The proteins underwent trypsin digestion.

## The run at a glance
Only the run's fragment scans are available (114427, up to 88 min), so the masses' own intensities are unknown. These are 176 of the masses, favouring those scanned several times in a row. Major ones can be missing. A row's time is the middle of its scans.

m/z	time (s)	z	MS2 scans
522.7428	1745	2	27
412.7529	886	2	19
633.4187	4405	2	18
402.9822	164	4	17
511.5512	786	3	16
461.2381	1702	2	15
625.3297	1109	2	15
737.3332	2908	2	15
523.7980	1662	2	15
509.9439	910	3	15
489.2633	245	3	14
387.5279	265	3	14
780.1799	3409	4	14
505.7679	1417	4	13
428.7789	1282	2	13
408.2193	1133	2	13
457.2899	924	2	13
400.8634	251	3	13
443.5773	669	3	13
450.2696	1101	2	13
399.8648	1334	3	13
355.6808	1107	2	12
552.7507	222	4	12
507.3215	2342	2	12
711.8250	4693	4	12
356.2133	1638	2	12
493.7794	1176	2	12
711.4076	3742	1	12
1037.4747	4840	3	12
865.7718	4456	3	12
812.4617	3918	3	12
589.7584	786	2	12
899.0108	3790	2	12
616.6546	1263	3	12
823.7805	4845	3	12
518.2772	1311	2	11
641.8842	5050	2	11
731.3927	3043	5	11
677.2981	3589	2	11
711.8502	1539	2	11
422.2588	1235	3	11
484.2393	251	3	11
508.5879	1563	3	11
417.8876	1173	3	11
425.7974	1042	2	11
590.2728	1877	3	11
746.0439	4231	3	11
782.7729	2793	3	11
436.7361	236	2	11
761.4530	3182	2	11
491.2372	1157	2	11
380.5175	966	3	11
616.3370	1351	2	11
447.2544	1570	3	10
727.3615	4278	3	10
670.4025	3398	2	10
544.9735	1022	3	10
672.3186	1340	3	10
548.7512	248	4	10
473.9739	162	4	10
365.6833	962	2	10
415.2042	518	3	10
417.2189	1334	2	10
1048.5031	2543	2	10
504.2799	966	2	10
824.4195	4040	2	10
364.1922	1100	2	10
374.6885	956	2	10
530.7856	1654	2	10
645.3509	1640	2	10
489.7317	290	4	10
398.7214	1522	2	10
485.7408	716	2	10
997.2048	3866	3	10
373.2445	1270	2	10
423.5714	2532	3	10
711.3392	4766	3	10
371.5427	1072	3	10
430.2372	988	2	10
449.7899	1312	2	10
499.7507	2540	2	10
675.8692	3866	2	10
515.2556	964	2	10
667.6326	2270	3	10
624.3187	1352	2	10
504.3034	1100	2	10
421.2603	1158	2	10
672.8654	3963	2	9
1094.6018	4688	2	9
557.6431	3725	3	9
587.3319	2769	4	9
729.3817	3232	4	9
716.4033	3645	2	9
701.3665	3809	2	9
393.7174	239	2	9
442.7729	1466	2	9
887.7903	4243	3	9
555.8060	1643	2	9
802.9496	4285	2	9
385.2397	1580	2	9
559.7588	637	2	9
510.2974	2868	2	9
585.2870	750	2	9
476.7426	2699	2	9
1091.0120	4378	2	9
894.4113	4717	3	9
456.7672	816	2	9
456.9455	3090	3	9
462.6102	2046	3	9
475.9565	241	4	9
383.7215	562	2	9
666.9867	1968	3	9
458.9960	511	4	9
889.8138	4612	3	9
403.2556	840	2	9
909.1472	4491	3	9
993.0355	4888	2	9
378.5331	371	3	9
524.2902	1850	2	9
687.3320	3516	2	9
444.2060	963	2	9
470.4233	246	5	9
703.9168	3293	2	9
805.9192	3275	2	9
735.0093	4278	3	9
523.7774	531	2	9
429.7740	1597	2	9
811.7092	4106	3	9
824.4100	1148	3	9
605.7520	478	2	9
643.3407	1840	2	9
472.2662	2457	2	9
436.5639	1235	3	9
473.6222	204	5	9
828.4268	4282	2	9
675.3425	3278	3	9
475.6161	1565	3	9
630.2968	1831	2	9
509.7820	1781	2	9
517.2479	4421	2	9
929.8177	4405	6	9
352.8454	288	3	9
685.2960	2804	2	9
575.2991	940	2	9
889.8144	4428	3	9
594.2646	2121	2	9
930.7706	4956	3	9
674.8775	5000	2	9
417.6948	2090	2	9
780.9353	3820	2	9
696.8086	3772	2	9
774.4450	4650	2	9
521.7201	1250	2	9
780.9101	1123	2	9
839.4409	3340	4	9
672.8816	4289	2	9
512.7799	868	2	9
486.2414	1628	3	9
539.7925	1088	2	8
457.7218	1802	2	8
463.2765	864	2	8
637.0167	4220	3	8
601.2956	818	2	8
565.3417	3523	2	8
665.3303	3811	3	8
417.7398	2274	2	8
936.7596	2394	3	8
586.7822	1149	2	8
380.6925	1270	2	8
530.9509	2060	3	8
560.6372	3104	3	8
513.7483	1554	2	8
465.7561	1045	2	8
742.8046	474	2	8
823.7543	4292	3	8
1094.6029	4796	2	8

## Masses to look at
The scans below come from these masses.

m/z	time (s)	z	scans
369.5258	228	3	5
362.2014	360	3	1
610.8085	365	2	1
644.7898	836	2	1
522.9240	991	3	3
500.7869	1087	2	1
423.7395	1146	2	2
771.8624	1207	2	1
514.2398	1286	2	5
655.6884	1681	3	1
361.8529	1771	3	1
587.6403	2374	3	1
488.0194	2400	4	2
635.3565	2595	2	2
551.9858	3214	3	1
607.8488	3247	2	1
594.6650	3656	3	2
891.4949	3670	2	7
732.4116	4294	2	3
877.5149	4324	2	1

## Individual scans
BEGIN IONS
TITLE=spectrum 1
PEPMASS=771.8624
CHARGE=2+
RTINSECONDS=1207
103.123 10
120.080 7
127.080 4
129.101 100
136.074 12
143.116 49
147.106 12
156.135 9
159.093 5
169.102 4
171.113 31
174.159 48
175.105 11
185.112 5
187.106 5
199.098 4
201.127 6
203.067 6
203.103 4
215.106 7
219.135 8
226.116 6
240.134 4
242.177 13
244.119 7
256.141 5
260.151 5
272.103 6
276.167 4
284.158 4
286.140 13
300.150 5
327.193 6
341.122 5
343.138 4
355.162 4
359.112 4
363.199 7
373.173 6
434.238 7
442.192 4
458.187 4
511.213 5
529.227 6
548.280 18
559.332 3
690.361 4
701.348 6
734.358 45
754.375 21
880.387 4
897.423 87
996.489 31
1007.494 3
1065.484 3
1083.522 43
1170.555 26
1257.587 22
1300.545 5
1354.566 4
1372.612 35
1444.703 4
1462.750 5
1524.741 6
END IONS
Top hit: AVDSSSVYWNASTR
Match confidence: 99%
Close rivals: none close
Peak identities:
- immonium Y, 136.07
- a2, 143.12
- immonium W, 159.09
- b2, 171.11
- SV internal, 187.11
- DS internal, 203.07
- y2, 276.17
- b3, 286.14
- b4-H2O, 355.16
- y3, 363.20
- b4, 373.17
- y4, 434.24
- b5-H2O, 442.19
- b6-H2O, 529.23
- y5, 548.28
- y6, 734.36
- y7-NH3, 880.39
- y7, 897.42
- y8, 996.49
- y9, 1083.52
- y10, 1170.56
- y11, 1257.59
- y12, 1372.61

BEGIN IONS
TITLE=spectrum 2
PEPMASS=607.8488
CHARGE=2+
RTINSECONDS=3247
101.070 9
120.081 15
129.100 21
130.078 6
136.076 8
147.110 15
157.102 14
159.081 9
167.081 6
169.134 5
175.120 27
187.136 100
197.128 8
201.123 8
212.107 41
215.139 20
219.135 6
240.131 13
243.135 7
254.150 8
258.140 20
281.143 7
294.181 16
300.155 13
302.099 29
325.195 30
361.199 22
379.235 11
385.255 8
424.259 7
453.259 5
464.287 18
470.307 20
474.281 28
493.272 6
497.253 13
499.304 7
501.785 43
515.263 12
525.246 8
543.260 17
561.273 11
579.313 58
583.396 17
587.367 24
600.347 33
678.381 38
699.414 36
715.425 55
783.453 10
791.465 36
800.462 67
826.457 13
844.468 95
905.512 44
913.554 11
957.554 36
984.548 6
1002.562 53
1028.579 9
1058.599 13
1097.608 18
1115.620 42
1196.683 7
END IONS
Top hit: VGTLEQILWR
Match confidence: 99%
Close rivals: none close
Peak identities:
- immonium Q, 101.07
- a2, 129.10
- y1, 175.12
- y2, 361.20
- y3, 474.28
- y4, 587.37
- y5, 715.43
- y6-H2O, 826.46
- y6, 844.47
- y7, 957.55
- y8, 1058.60
- y9-H2O, 1097.61
- y9, 1115.62

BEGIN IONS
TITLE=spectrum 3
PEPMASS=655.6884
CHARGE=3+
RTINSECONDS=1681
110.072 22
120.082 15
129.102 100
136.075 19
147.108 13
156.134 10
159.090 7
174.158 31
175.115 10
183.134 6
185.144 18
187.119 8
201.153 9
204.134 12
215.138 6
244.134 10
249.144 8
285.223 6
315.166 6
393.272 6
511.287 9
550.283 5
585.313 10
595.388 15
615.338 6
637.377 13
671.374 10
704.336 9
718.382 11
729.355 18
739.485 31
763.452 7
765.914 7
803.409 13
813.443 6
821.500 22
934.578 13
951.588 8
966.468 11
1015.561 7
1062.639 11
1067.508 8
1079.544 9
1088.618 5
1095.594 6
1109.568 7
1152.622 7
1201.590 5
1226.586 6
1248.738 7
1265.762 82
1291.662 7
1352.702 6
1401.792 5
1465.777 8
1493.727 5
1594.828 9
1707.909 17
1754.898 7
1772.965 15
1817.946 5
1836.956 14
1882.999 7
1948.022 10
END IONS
Top hit: KEIELAEHEM(+15.99)PGLIAIR
Match confidence: 99%
Close rivals: none close
Peak identities:
- immonium H, 110.07
- y7, 739.49
- b7, 813.44
- y9, 1015.56
- b9, 1079.54
- y10-CH4SO, 1088.62
- y10, 1152.62
- b10, 1226.59
- y12, 1352.70
- y13-CH4SO, 1401.79
- y13, 1465.78
- b13, 1493.73
- y14, 1594.83
- y15, 1707.91
- y16-CH4SO, 1772.97
- y16, 1836.96

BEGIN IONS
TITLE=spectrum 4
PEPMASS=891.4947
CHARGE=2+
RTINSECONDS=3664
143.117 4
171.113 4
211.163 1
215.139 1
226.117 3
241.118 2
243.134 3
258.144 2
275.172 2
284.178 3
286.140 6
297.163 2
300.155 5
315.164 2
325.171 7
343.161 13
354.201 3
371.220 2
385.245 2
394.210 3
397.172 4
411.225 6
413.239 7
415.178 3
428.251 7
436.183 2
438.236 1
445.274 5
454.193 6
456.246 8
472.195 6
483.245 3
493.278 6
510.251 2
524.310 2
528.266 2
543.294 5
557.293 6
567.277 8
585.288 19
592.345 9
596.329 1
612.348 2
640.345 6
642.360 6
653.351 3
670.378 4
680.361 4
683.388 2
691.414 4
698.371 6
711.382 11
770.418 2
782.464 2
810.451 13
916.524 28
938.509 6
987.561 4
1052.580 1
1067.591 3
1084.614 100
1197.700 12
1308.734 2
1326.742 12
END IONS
Top hit: GDLGIEIPAPQVFAVQK
Match confidence: 99%
Close rivals: none close
Peak identities:
- LG-CO internal, 143.12
- LG internal, 171.11
- IE-CO internal, 215.14
- PQ internal, 226.12
- IE internal, 243.13
- a3, 258.14
- y2, 275.17
- b3, 286.14
- GIE internal, 300.16
- a4, 315.16
- b4, 343.16
- PAPQ internal, 394.21
- EIPA internal, 411.23
- LGIE internal, 413.24
- y4-NH3, 428.25
- b5-H2O, 438.24
- y4, 445.27
- b5, 456.25
- PAPQV internal, 493.28
- PQVFA internal, 543.29
- a6, 557.29
- b6-H2O, 567.28
- b6, 585.29
- y5, 592.35
- PAPQVF internal, 640.35
- PQVFAV internal, 642.36
- a7, 670.38
- b7-H2O, 680.36
- y6, 691.41
- b7, 698.37
- y8, 916.52
- y9, 987.56
- y10-NH3, 1067.59
- y10, 1084.61
- y11, 1197.70
- y12-H2O, 1308.73
- y12, 1326.74

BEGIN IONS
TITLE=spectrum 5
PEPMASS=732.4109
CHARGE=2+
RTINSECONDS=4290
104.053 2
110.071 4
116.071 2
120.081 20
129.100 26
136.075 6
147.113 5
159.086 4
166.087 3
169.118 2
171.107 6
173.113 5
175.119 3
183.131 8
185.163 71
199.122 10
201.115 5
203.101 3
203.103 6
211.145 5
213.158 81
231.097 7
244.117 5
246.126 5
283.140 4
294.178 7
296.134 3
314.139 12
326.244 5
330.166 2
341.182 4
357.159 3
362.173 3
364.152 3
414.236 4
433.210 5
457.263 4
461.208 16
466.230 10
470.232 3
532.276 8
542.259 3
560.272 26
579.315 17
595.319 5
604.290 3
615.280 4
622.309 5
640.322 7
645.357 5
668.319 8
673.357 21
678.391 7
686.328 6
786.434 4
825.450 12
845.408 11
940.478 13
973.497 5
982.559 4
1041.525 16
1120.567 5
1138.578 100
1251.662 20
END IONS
Top hit: IVLPTDFVIGDKF
Match confidence: 99%
Close rivals: none close
Peak identities:
- immonium F, 120.08
- y1, 166.09
- a2, 185.16
- LP internal, 211.15
- b2, 213.16
- y2, 294.18
- b3, 326.24
- DFV internal, 362.17
- TDF internal, 364.15
- IGDK internal, 414.24
- y4, 466.23
- PTDFV internal, 560.27
- y5, 579.32
- PTDFVI internal, 673.36
- b7, 786.43
- y7, 825.45
- y8, 940.48
- y9, 1041.53
- y10-H2O, 1120.57
- y10, 1138.58
- y11, 1251.66

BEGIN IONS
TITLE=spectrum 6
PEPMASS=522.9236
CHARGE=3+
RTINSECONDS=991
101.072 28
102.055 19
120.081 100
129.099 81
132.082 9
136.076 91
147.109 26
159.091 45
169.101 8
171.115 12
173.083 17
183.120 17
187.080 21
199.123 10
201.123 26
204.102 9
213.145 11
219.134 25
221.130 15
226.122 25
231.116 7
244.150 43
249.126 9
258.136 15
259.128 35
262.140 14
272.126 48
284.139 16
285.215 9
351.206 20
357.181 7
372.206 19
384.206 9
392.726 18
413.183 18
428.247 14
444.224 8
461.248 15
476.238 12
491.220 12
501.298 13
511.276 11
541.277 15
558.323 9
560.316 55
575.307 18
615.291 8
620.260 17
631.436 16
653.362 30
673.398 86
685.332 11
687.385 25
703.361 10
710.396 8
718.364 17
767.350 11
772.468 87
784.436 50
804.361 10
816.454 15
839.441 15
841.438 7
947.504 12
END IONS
Top hit: FTNQEYPWEKPK
Match confidence: 80%
Close rivals: none close
Peak identities:
- immonium Q, 101.07
- immonium E, 102.06
- immonium F, 120.08
- immonium Y, 136.08
- immonium W, 159.09
- a2, 221.13
- b2-H2O, 231.12
- b2, 249.13
- y6-NH3²⁺, 384.21
- y6²⁺, 392.73
- PWE internal, 413.18
- WEK internal, 444.22
- b4, 491.22
- y4, 501.30
- PWEK internal, 541.28
- b5, 620.26
- y5, 687.39
- y6, 784.44
- y7, 947.50

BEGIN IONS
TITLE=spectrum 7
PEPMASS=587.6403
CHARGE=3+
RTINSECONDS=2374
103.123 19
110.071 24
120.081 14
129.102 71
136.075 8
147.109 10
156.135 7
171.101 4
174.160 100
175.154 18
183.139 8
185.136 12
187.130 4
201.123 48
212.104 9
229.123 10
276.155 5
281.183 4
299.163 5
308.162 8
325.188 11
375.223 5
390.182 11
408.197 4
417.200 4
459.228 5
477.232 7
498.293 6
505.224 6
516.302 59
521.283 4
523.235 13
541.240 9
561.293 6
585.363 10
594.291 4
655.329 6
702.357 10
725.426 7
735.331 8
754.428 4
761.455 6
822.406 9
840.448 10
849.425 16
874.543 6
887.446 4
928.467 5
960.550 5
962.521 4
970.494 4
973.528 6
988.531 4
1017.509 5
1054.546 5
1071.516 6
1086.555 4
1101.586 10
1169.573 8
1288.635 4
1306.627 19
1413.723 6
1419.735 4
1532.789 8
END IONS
Top hit: DILLHDDVDGT(-18.01)PLVEK
Match confidence: 75%
Close rivals: DILLHDDVD(-18.01)GTPLVEK (15%)
Peak identities (first sequence):
- immonium H, 110.07
- y1-H2O, 129.10
- a2, 201.12
- y2, 276.16
- y3, 375.22
- y5, 585.36
- y7, 725.43
- b7, 822.41
- y8, 840.45
- y10, 1054.55
- y11, 1169.57
- y12-H2O, 1288.64
- y12, 1306.63
- y13, 1419.74
- y14, 1532.79

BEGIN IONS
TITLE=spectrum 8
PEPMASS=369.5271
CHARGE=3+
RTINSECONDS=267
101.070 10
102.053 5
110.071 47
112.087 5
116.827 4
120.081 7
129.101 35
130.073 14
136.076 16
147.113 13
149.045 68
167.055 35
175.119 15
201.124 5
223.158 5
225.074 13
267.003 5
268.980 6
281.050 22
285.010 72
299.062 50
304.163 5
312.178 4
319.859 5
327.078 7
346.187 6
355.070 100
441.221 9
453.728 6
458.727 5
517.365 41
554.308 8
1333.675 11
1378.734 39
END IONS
Top hit: SLTNHIHER
Match confidence: 90%
Close rivals: none close
Peak identities:
- immonium H, 110.07
- immonium R-NH3, 112.09
- y1, 175.12
- b2, 201.12
- y2, 304.16
- y5²⁺, 346.19
- y3, 441.22
- y7²⁺, 453.73
- y4, 554.31

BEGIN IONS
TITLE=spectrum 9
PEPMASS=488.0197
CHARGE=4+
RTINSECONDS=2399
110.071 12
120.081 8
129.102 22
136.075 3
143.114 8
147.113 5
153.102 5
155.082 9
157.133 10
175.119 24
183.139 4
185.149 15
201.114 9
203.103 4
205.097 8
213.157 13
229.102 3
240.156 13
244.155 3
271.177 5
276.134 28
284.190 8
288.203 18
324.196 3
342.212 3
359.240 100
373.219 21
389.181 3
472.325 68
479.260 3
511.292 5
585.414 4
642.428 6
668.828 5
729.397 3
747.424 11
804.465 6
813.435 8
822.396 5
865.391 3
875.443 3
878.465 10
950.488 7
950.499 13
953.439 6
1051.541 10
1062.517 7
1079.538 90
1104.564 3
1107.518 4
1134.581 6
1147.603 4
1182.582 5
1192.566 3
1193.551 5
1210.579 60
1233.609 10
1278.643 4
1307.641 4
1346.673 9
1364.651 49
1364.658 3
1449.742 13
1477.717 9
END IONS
Relative to scan 3, this peptide measures about 15.99 Da lighter. The peaks in common include scan 3's b7 and b9. Shifted by that mass: scan 3's b10 to 1210.58.
Top hit: KEIELAEHEMPGLIAIR
Match confidence: 99%
Close rivals: none close
Peak identities:
- immonium H, 110.07
- PG internal, 155.08
- y1, 175.12
- MP internal, 229.10
- y2-NH3, 271.18
- y2, 288.20
- y3-NH3, 342.21
- y3, 359.24
- y4, 472.33
- y5, 585.41
- y6, 642.43
- b7, 813.44
- b8, 950.50
- a9, 1051.54
- b9-NH3, 1062.52
- b9, 1079.54
- a10, 1182.58
- b10-H2O, 1192.57
- b10-NH3, 1193.55
- b10, 1210.58
- b11, 1307.64
- b12, 1364.65

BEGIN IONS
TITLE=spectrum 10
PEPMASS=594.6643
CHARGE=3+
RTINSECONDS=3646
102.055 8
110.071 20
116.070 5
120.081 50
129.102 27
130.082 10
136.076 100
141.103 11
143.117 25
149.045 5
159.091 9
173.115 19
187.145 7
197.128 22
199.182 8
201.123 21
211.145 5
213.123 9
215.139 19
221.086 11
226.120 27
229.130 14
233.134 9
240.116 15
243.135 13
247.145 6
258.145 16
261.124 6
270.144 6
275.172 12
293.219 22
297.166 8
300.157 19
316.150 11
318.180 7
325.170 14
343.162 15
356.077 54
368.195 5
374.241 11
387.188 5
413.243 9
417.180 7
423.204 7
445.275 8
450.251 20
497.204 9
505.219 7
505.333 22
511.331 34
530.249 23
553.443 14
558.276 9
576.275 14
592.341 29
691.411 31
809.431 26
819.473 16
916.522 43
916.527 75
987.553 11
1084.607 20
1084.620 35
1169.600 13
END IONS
The same neutral mass as scan 4, at another charge and at about the same time. The peaks in common include that scan's b4, y2, y4, y5, y6, y8, y9 and y10.
Top hit: GDLGIEIPAPQVFAVQK
Match confidence: 99%
Close rivals: none close
Peak identities:
- immonium E, 102.06
- immonium F, 120.08
- y1-H2O, 129.10
- a3, 258.15
- y2, 275.17
- GIE internal, 300.16
- VFA internal, 318.18
- b4, 343.16
- y3, 374.24
- LGIE internal, 413.24
- y4, 445.28
- y8-NH3²⁺, 450.25
- y5, 592.34
- y6, 691.41
- y7, 819.47
- y8, 916.53
- y9, 987.55
- y10, 1084.62

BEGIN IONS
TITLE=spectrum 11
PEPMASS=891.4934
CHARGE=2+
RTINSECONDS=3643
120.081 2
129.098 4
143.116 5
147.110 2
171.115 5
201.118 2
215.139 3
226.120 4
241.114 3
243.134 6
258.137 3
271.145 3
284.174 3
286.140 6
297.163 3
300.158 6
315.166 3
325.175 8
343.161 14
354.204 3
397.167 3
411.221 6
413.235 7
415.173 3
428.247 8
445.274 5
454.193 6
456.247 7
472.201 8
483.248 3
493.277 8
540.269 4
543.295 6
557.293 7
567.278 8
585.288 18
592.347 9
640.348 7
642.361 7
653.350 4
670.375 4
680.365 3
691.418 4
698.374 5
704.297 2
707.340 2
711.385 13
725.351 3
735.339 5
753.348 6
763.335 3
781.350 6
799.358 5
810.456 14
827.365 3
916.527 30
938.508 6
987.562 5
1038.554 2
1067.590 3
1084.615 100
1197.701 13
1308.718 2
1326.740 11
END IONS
The same neutral mass as scan 10, in a different charge state and at about the same time. Recurring here: scan 10's b4, y4, y5, y6, y8, y9 and y10.
Top hit: GDLGIEIPAPQVFAVQK
Match confidence: 99%
Close rivals: none close
Peak identities:
- immonium F, 120.08
- LG internal, 171.12
- IE-CO internal, 215.14
- PQ internal, 226.12
- IE internal, 243.13
- b3, 286.14
- GIE internal, 300.16
- a4, 315.17
- b4, 343.16
- EIPA internal, 411.22
- y4-NH3, 428.25
- y4, 445.27
- b5, 456.25
- PAPQV internal, 493.28
- PQVFA internal, 543.30
- a6, 557.29
- b6-H2O, 567.28
- b6, 585.29
- y5, 592.35
- PAPQVF internal, 640.35
- PQVFAV internal, 642.36
- a7, 670.38
- b7-H2O, 680.37
- y6, 691.42
- b7, 698.37
- y8, 916.53
- y9, 987.56
- y10-NH3, 1067.59
- y10, 1084.62
- y11, 1197.70
- y12, 1326.74

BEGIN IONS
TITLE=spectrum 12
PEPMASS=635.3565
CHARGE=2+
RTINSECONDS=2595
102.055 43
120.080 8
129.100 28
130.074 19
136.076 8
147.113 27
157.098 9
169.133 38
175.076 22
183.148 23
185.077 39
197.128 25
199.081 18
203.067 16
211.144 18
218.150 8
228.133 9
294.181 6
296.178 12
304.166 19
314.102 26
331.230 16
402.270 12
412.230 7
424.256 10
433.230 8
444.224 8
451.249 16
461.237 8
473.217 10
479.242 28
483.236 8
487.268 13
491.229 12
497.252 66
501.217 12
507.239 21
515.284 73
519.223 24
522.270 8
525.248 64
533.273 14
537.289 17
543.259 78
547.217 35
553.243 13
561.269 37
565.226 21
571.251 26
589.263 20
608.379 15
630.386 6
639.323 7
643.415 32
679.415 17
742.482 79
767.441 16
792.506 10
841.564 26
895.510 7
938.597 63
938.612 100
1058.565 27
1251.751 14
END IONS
Top hit: DSEPVVQLAALK
Match confidence: 99%
Close rivals: none close
Peak identities:
- immonium E, 102.06
- y1-H2O, 129.10
- y1, 147.11
- b2, 203.07
- b3-H2O, 314.10
- y3, 331.23
- y4, 402.27
- y6, 643.42
- y7, 742.48
- y8, 841.56
- y9, 938.60

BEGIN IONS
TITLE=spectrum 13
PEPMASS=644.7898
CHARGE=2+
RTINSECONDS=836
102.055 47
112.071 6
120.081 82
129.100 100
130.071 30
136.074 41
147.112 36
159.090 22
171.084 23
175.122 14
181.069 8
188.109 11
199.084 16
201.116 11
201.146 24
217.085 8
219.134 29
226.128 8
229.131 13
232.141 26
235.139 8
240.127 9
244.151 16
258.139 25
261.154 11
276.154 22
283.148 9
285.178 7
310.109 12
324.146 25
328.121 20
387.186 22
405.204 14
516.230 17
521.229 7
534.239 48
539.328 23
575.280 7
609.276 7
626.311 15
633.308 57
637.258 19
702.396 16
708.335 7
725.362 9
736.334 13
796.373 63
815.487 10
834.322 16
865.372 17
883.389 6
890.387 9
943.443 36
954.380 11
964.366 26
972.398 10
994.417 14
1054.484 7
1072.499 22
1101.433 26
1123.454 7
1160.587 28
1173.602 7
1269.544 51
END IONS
Top hit: QSEFYVEEEK at M+1
Match confidence: 99%
Close rivals: none close
Peak identities:
- immonium E, 102.06
- immonium F, 120.08
- immonium Y, 136.07
- y1, 147.11
- y2, 276.15
- y3-H2O, 387.19
- y3, 405.20
- y4-H2O, 516.23
- y4, 534.24
- y5, 633.31
- b5-H2O, 637.26
- b6-H2O, 736.33
- y6, 796.37
- b7-H2O, 865.37
- b7, 883.39
- y7, 943.44
- b8-H2O, 994.42
- y8-H2O, 1054.48
- y8, 1072.50
- b9-H2O, 1123.45

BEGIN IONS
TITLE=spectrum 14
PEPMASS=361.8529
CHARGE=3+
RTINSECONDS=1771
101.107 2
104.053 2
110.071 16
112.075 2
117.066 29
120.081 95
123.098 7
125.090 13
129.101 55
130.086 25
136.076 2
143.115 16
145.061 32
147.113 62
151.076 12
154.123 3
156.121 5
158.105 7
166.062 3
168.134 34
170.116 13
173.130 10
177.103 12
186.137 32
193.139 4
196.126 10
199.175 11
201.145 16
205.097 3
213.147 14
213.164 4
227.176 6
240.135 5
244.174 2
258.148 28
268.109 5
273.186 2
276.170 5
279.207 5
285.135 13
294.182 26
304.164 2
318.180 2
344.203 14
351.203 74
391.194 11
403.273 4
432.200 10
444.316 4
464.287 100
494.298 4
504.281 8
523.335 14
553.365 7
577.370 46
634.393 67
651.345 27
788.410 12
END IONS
Top hit: FFHFISER at M+1
Match confidence: 70%
Close rivals: none close
Peak identities:
- immonium H, 110.07
- immonium F, 120.08
- y2, 304.16
- y3, 391.19
- b3, 432.20
- y4, 504.28
- y5, 651.35
- y6, 788.41

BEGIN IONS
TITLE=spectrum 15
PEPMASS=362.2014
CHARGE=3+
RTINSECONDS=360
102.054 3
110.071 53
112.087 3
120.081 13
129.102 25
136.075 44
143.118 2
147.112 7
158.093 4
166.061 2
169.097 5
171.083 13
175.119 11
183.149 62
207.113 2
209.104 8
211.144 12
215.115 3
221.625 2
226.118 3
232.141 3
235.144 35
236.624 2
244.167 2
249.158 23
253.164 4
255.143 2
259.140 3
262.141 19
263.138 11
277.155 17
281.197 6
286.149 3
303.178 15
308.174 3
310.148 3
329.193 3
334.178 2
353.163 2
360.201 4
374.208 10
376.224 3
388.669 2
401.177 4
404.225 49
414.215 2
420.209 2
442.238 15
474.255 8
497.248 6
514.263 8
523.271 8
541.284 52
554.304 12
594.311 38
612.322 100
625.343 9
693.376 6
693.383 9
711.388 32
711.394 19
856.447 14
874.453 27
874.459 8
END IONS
Top hit: PIYVAHTAGR
Match confidence: 99%
Close rivals: none close
Peak identities:
- immonium H, 110.07
- immonium R-NH3, 112.09
- immonium Y, 136.08
- y1-NH3, 158.09
- y1, 175.12
- a2, 183.15
- AH internal, 209.10
- b2, 211.14
- y2-NH3, 215.12
- y2, 232.14
- YV-CO internal, 235.14
- IY-CO internal, 249.16
- y5-H2O²⁺, 262.14
- YV internal, 263.14
- IY internal, 277.16
- y3-NH3, 286.15
- y3, 303.18
- VAH internal, 308.17
- YVA internal, 334.18
- b3, 374.21
- IYV internal, 376.22
- y4, 404.23
- y5-H2O, 523.27
- y5, 541.28
- y6-H2O, 594.31
- y6, 612.32
- y7-H2O, 693.38
- y7, 711.39
- y8-H2O, 856.45
- y8, 874.45

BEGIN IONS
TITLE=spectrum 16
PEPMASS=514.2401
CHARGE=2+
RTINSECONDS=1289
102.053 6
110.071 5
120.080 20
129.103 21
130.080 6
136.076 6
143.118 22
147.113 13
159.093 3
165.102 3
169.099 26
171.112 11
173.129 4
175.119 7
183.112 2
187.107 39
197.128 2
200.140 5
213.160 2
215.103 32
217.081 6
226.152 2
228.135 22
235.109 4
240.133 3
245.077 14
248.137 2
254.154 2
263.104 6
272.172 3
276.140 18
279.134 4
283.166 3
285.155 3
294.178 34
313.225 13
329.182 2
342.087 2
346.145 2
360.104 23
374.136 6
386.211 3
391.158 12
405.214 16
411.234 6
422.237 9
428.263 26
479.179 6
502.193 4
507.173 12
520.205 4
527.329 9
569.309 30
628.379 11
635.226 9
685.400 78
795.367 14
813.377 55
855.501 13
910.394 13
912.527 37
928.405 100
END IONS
Top hit: VDEDFQFK
Match confidence: 99%
Close rivals: none close
Peak identities:
- immonium E, 102.05
- immonium F, 120.08
- y1-H2O, 129.10
- y1, 147.11
- a2, 187.11
- b2, 215.10
- DE-CO internal, 217.08
- DF-CO internal, 235.11
- DE internal, 245.08
- DF internal, 263.10
- y4²⁺, 285.16
- y2, 294.18
- DED internal, 360.10
- DFQ internal, 391.16
- y3-NH3, 405.21
- y3, 422.24
- DEDF internal, 507.17
- EDFQ internal, 520.21
- y4, 569.31
- y6-H2O, 795.37
- y6, 813.38
- y7-H2O, 910.39
- y7, 928.41

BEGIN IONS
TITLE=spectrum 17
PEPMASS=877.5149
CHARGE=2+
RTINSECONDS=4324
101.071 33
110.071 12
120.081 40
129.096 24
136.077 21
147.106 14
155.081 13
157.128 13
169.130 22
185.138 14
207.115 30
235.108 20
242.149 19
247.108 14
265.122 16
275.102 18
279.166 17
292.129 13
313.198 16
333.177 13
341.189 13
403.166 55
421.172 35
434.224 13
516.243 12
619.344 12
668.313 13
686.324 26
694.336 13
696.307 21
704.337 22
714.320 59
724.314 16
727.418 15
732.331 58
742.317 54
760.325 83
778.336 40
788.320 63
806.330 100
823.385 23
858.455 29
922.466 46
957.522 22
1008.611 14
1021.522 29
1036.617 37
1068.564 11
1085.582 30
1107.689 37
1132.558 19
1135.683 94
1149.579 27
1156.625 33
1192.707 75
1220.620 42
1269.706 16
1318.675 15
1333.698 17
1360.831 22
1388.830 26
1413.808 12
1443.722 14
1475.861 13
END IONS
Top hit: ALGVETRPVLVGPVSFL
Match confidence: 99%
Close rivals: none close
Peak identities:
- immonium F, 120.08
- b3, 242.15
- y2, 279.17
- y6, 619.34
- b7, 727.42
- b10, 1036.62
- a11, 1107.69
- b11, 1135.68
- b12, 1192.71
- a14, 1360.83
- b14, 1388.83
- y13, 1413.81
- b15, 1475.86

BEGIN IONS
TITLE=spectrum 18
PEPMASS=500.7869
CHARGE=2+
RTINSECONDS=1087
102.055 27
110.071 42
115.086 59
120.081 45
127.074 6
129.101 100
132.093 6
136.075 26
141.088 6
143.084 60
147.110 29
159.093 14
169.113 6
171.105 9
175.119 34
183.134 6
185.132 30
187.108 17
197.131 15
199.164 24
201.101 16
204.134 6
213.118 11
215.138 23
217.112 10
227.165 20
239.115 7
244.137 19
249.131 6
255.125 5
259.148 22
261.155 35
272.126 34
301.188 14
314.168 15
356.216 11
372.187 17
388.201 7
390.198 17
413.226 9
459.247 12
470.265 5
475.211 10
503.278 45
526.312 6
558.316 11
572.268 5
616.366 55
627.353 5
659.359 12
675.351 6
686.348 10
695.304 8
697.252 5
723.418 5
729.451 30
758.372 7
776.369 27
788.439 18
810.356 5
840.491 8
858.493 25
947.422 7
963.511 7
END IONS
Top hit: AAEILLENK
Match confidence: 99%
Close rivals: none close
Peak identities:
- immonium E, 102.06
- a2, 115.09
- y1-H2O, 129.10
- b2, 143.08
- y1, 147.11
- y2, 261.16
- b3, 272.13
- AEI internal, 314.17
- EIL internal, 356.22
- y3-H2O, 372.19
- y3, 390.20
- y4, 503.28
- y5, 616.37
- y6, 729.45
- y7-H2O, 840.49
- y7, 858.49

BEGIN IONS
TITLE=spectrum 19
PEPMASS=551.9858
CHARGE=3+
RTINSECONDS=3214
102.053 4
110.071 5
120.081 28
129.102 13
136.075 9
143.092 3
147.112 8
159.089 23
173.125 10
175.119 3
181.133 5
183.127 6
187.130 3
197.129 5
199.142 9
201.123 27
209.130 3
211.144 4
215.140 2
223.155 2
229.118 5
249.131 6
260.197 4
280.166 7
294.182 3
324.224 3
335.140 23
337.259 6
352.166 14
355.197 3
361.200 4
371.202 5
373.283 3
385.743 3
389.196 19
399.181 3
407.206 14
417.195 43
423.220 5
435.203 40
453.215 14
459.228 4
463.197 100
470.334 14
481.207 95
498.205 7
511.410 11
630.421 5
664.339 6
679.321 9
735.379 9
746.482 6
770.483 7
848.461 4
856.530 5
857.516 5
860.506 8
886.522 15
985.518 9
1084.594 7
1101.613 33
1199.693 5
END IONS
Top hit: TGVPVPELTEGTVLIK at M+1
Match confidence: 85%
Close rivals: none close
Peak identities:
- y1-H2O, 129.10
- y1, 147.11
- y2, 260.20
- b4, 355.20
- y3, 373.28
- y6, 630.42
- y8, 860.51
- y11, 1199.69

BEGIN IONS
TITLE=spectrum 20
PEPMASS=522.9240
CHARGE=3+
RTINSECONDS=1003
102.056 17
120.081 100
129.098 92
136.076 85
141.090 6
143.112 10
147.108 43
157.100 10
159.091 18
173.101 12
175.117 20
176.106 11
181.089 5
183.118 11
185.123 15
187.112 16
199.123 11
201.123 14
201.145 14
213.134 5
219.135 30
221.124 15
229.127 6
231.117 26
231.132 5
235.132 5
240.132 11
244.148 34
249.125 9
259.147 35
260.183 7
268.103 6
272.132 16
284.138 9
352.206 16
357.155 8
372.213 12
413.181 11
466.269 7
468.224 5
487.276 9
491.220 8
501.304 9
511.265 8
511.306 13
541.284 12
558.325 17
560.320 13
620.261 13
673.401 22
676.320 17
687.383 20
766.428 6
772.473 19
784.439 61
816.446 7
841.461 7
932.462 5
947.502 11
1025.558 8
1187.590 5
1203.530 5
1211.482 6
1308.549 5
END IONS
Top hit: FTNQEYPWEKPK
Match confidence: 99%
Close rivals: none close
Peak identities:
- immonium E, 102.06
- immonium F, 120.08
- immonium Y, 136.08
- immonium W, 159.09
- a2, 221.12
- b2-H2O, 231.12
- b2, 249.13
- PWE internal, 413.18
- b4, 491.22
- y4, 501.30
- b5, 620.26
- y5, 687.38
- y6-H2O, 766.43
- y6, 784.44
- y7, 947.50
- y9-NH3, 1187.59

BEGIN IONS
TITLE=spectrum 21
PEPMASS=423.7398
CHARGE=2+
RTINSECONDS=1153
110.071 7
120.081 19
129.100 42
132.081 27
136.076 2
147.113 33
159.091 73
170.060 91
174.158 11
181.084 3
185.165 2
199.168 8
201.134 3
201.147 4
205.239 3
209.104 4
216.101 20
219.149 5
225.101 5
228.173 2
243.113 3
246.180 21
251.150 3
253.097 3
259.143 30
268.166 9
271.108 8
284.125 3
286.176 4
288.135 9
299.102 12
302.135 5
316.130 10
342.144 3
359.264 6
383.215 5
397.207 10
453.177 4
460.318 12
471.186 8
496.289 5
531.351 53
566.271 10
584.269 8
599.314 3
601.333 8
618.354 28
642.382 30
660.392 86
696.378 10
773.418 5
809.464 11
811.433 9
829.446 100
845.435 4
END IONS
Top hit: WEATLVK
Match confidence: 99%
Close rivals: none close
Peak identities:
- y1-H2O, 129.10
- y1, 147.11
- immonium W, 159.09
- y2, 246.18
- ATL-H2O internal, 268.17
- EAT-H2O internal, 284.13
- ATL internal, 286.18
- a2, 288.14
- EAT internal, 302.14
- b2, 316.13
- y3, 359.26
- y4, 460.32
- y5, 531.35
- y6-H2O, 642.38
- y6, 660.39

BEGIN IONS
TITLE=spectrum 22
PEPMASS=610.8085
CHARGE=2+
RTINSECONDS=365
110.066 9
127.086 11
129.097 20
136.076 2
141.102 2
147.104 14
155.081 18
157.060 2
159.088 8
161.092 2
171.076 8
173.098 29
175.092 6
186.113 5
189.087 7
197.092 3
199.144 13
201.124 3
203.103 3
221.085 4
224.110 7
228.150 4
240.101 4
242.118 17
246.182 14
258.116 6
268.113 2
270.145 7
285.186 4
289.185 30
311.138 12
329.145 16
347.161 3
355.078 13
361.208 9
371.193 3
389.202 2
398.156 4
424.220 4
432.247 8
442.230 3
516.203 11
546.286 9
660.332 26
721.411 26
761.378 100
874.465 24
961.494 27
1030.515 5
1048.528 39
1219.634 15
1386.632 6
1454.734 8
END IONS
Top hit: ATSSITNNADVK
Match confidence: 99%
Close rivals: none close
Peak identities:
- b2-H2O, 155.08
- TS-CO internal, 161.09
- TS-H2O internal, 171.08
- TS internal, 189.09
- SI internal, 201.12
- y2, 246.18
- b4-H2O, 329.15
- b4, 347.16
- y3, 361.21
- TSSI internal, 389.20
- y4, 432.25
- b5-H2O, 442.23
- y5, 546.29
- y6, 660.33
- y7, 761.38
- y8, 874.47
- y9, 961.49
- y10-H2O, 1030.52
- y10, 1048.53

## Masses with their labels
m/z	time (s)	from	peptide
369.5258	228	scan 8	SLTNHIHER
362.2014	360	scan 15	PIYVAHTAGR
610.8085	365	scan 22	ATSSITNNADVK
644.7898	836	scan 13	QSEFYVEEEK at M+1
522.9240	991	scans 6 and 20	FTNQEYPWEKPK
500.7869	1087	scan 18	AAEILLENK
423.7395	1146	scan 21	WEATLVK
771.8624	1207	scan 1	AVDSSSVYWNASTR
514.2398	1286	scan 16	VDEDFQFK
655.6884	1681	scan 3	KEIELAEHEM(+15.99)PGLIAIR
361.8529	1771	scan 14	FFHFISER at M+1 (uncertain)
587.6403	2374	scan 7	DILLHDDVDGT(-18.01)PLVEK (site uncertain)
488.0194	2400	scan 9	KEIELAEHEMPGLIAIR
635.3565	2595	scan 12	DSEPVVQLAALK
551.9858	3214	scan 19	TGVPVPELTEGTVLIK at M+1
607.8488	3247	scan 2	VGTLEQILWR
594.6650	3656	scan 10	GDLGIEIPAPQVFAVQK
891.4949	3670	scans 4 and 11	GDLGIEIPAPQVFAVQK
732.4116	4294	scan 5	IVLPTDFVIGDKF
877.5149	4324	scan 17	ALGVETRPVLVGPVSFL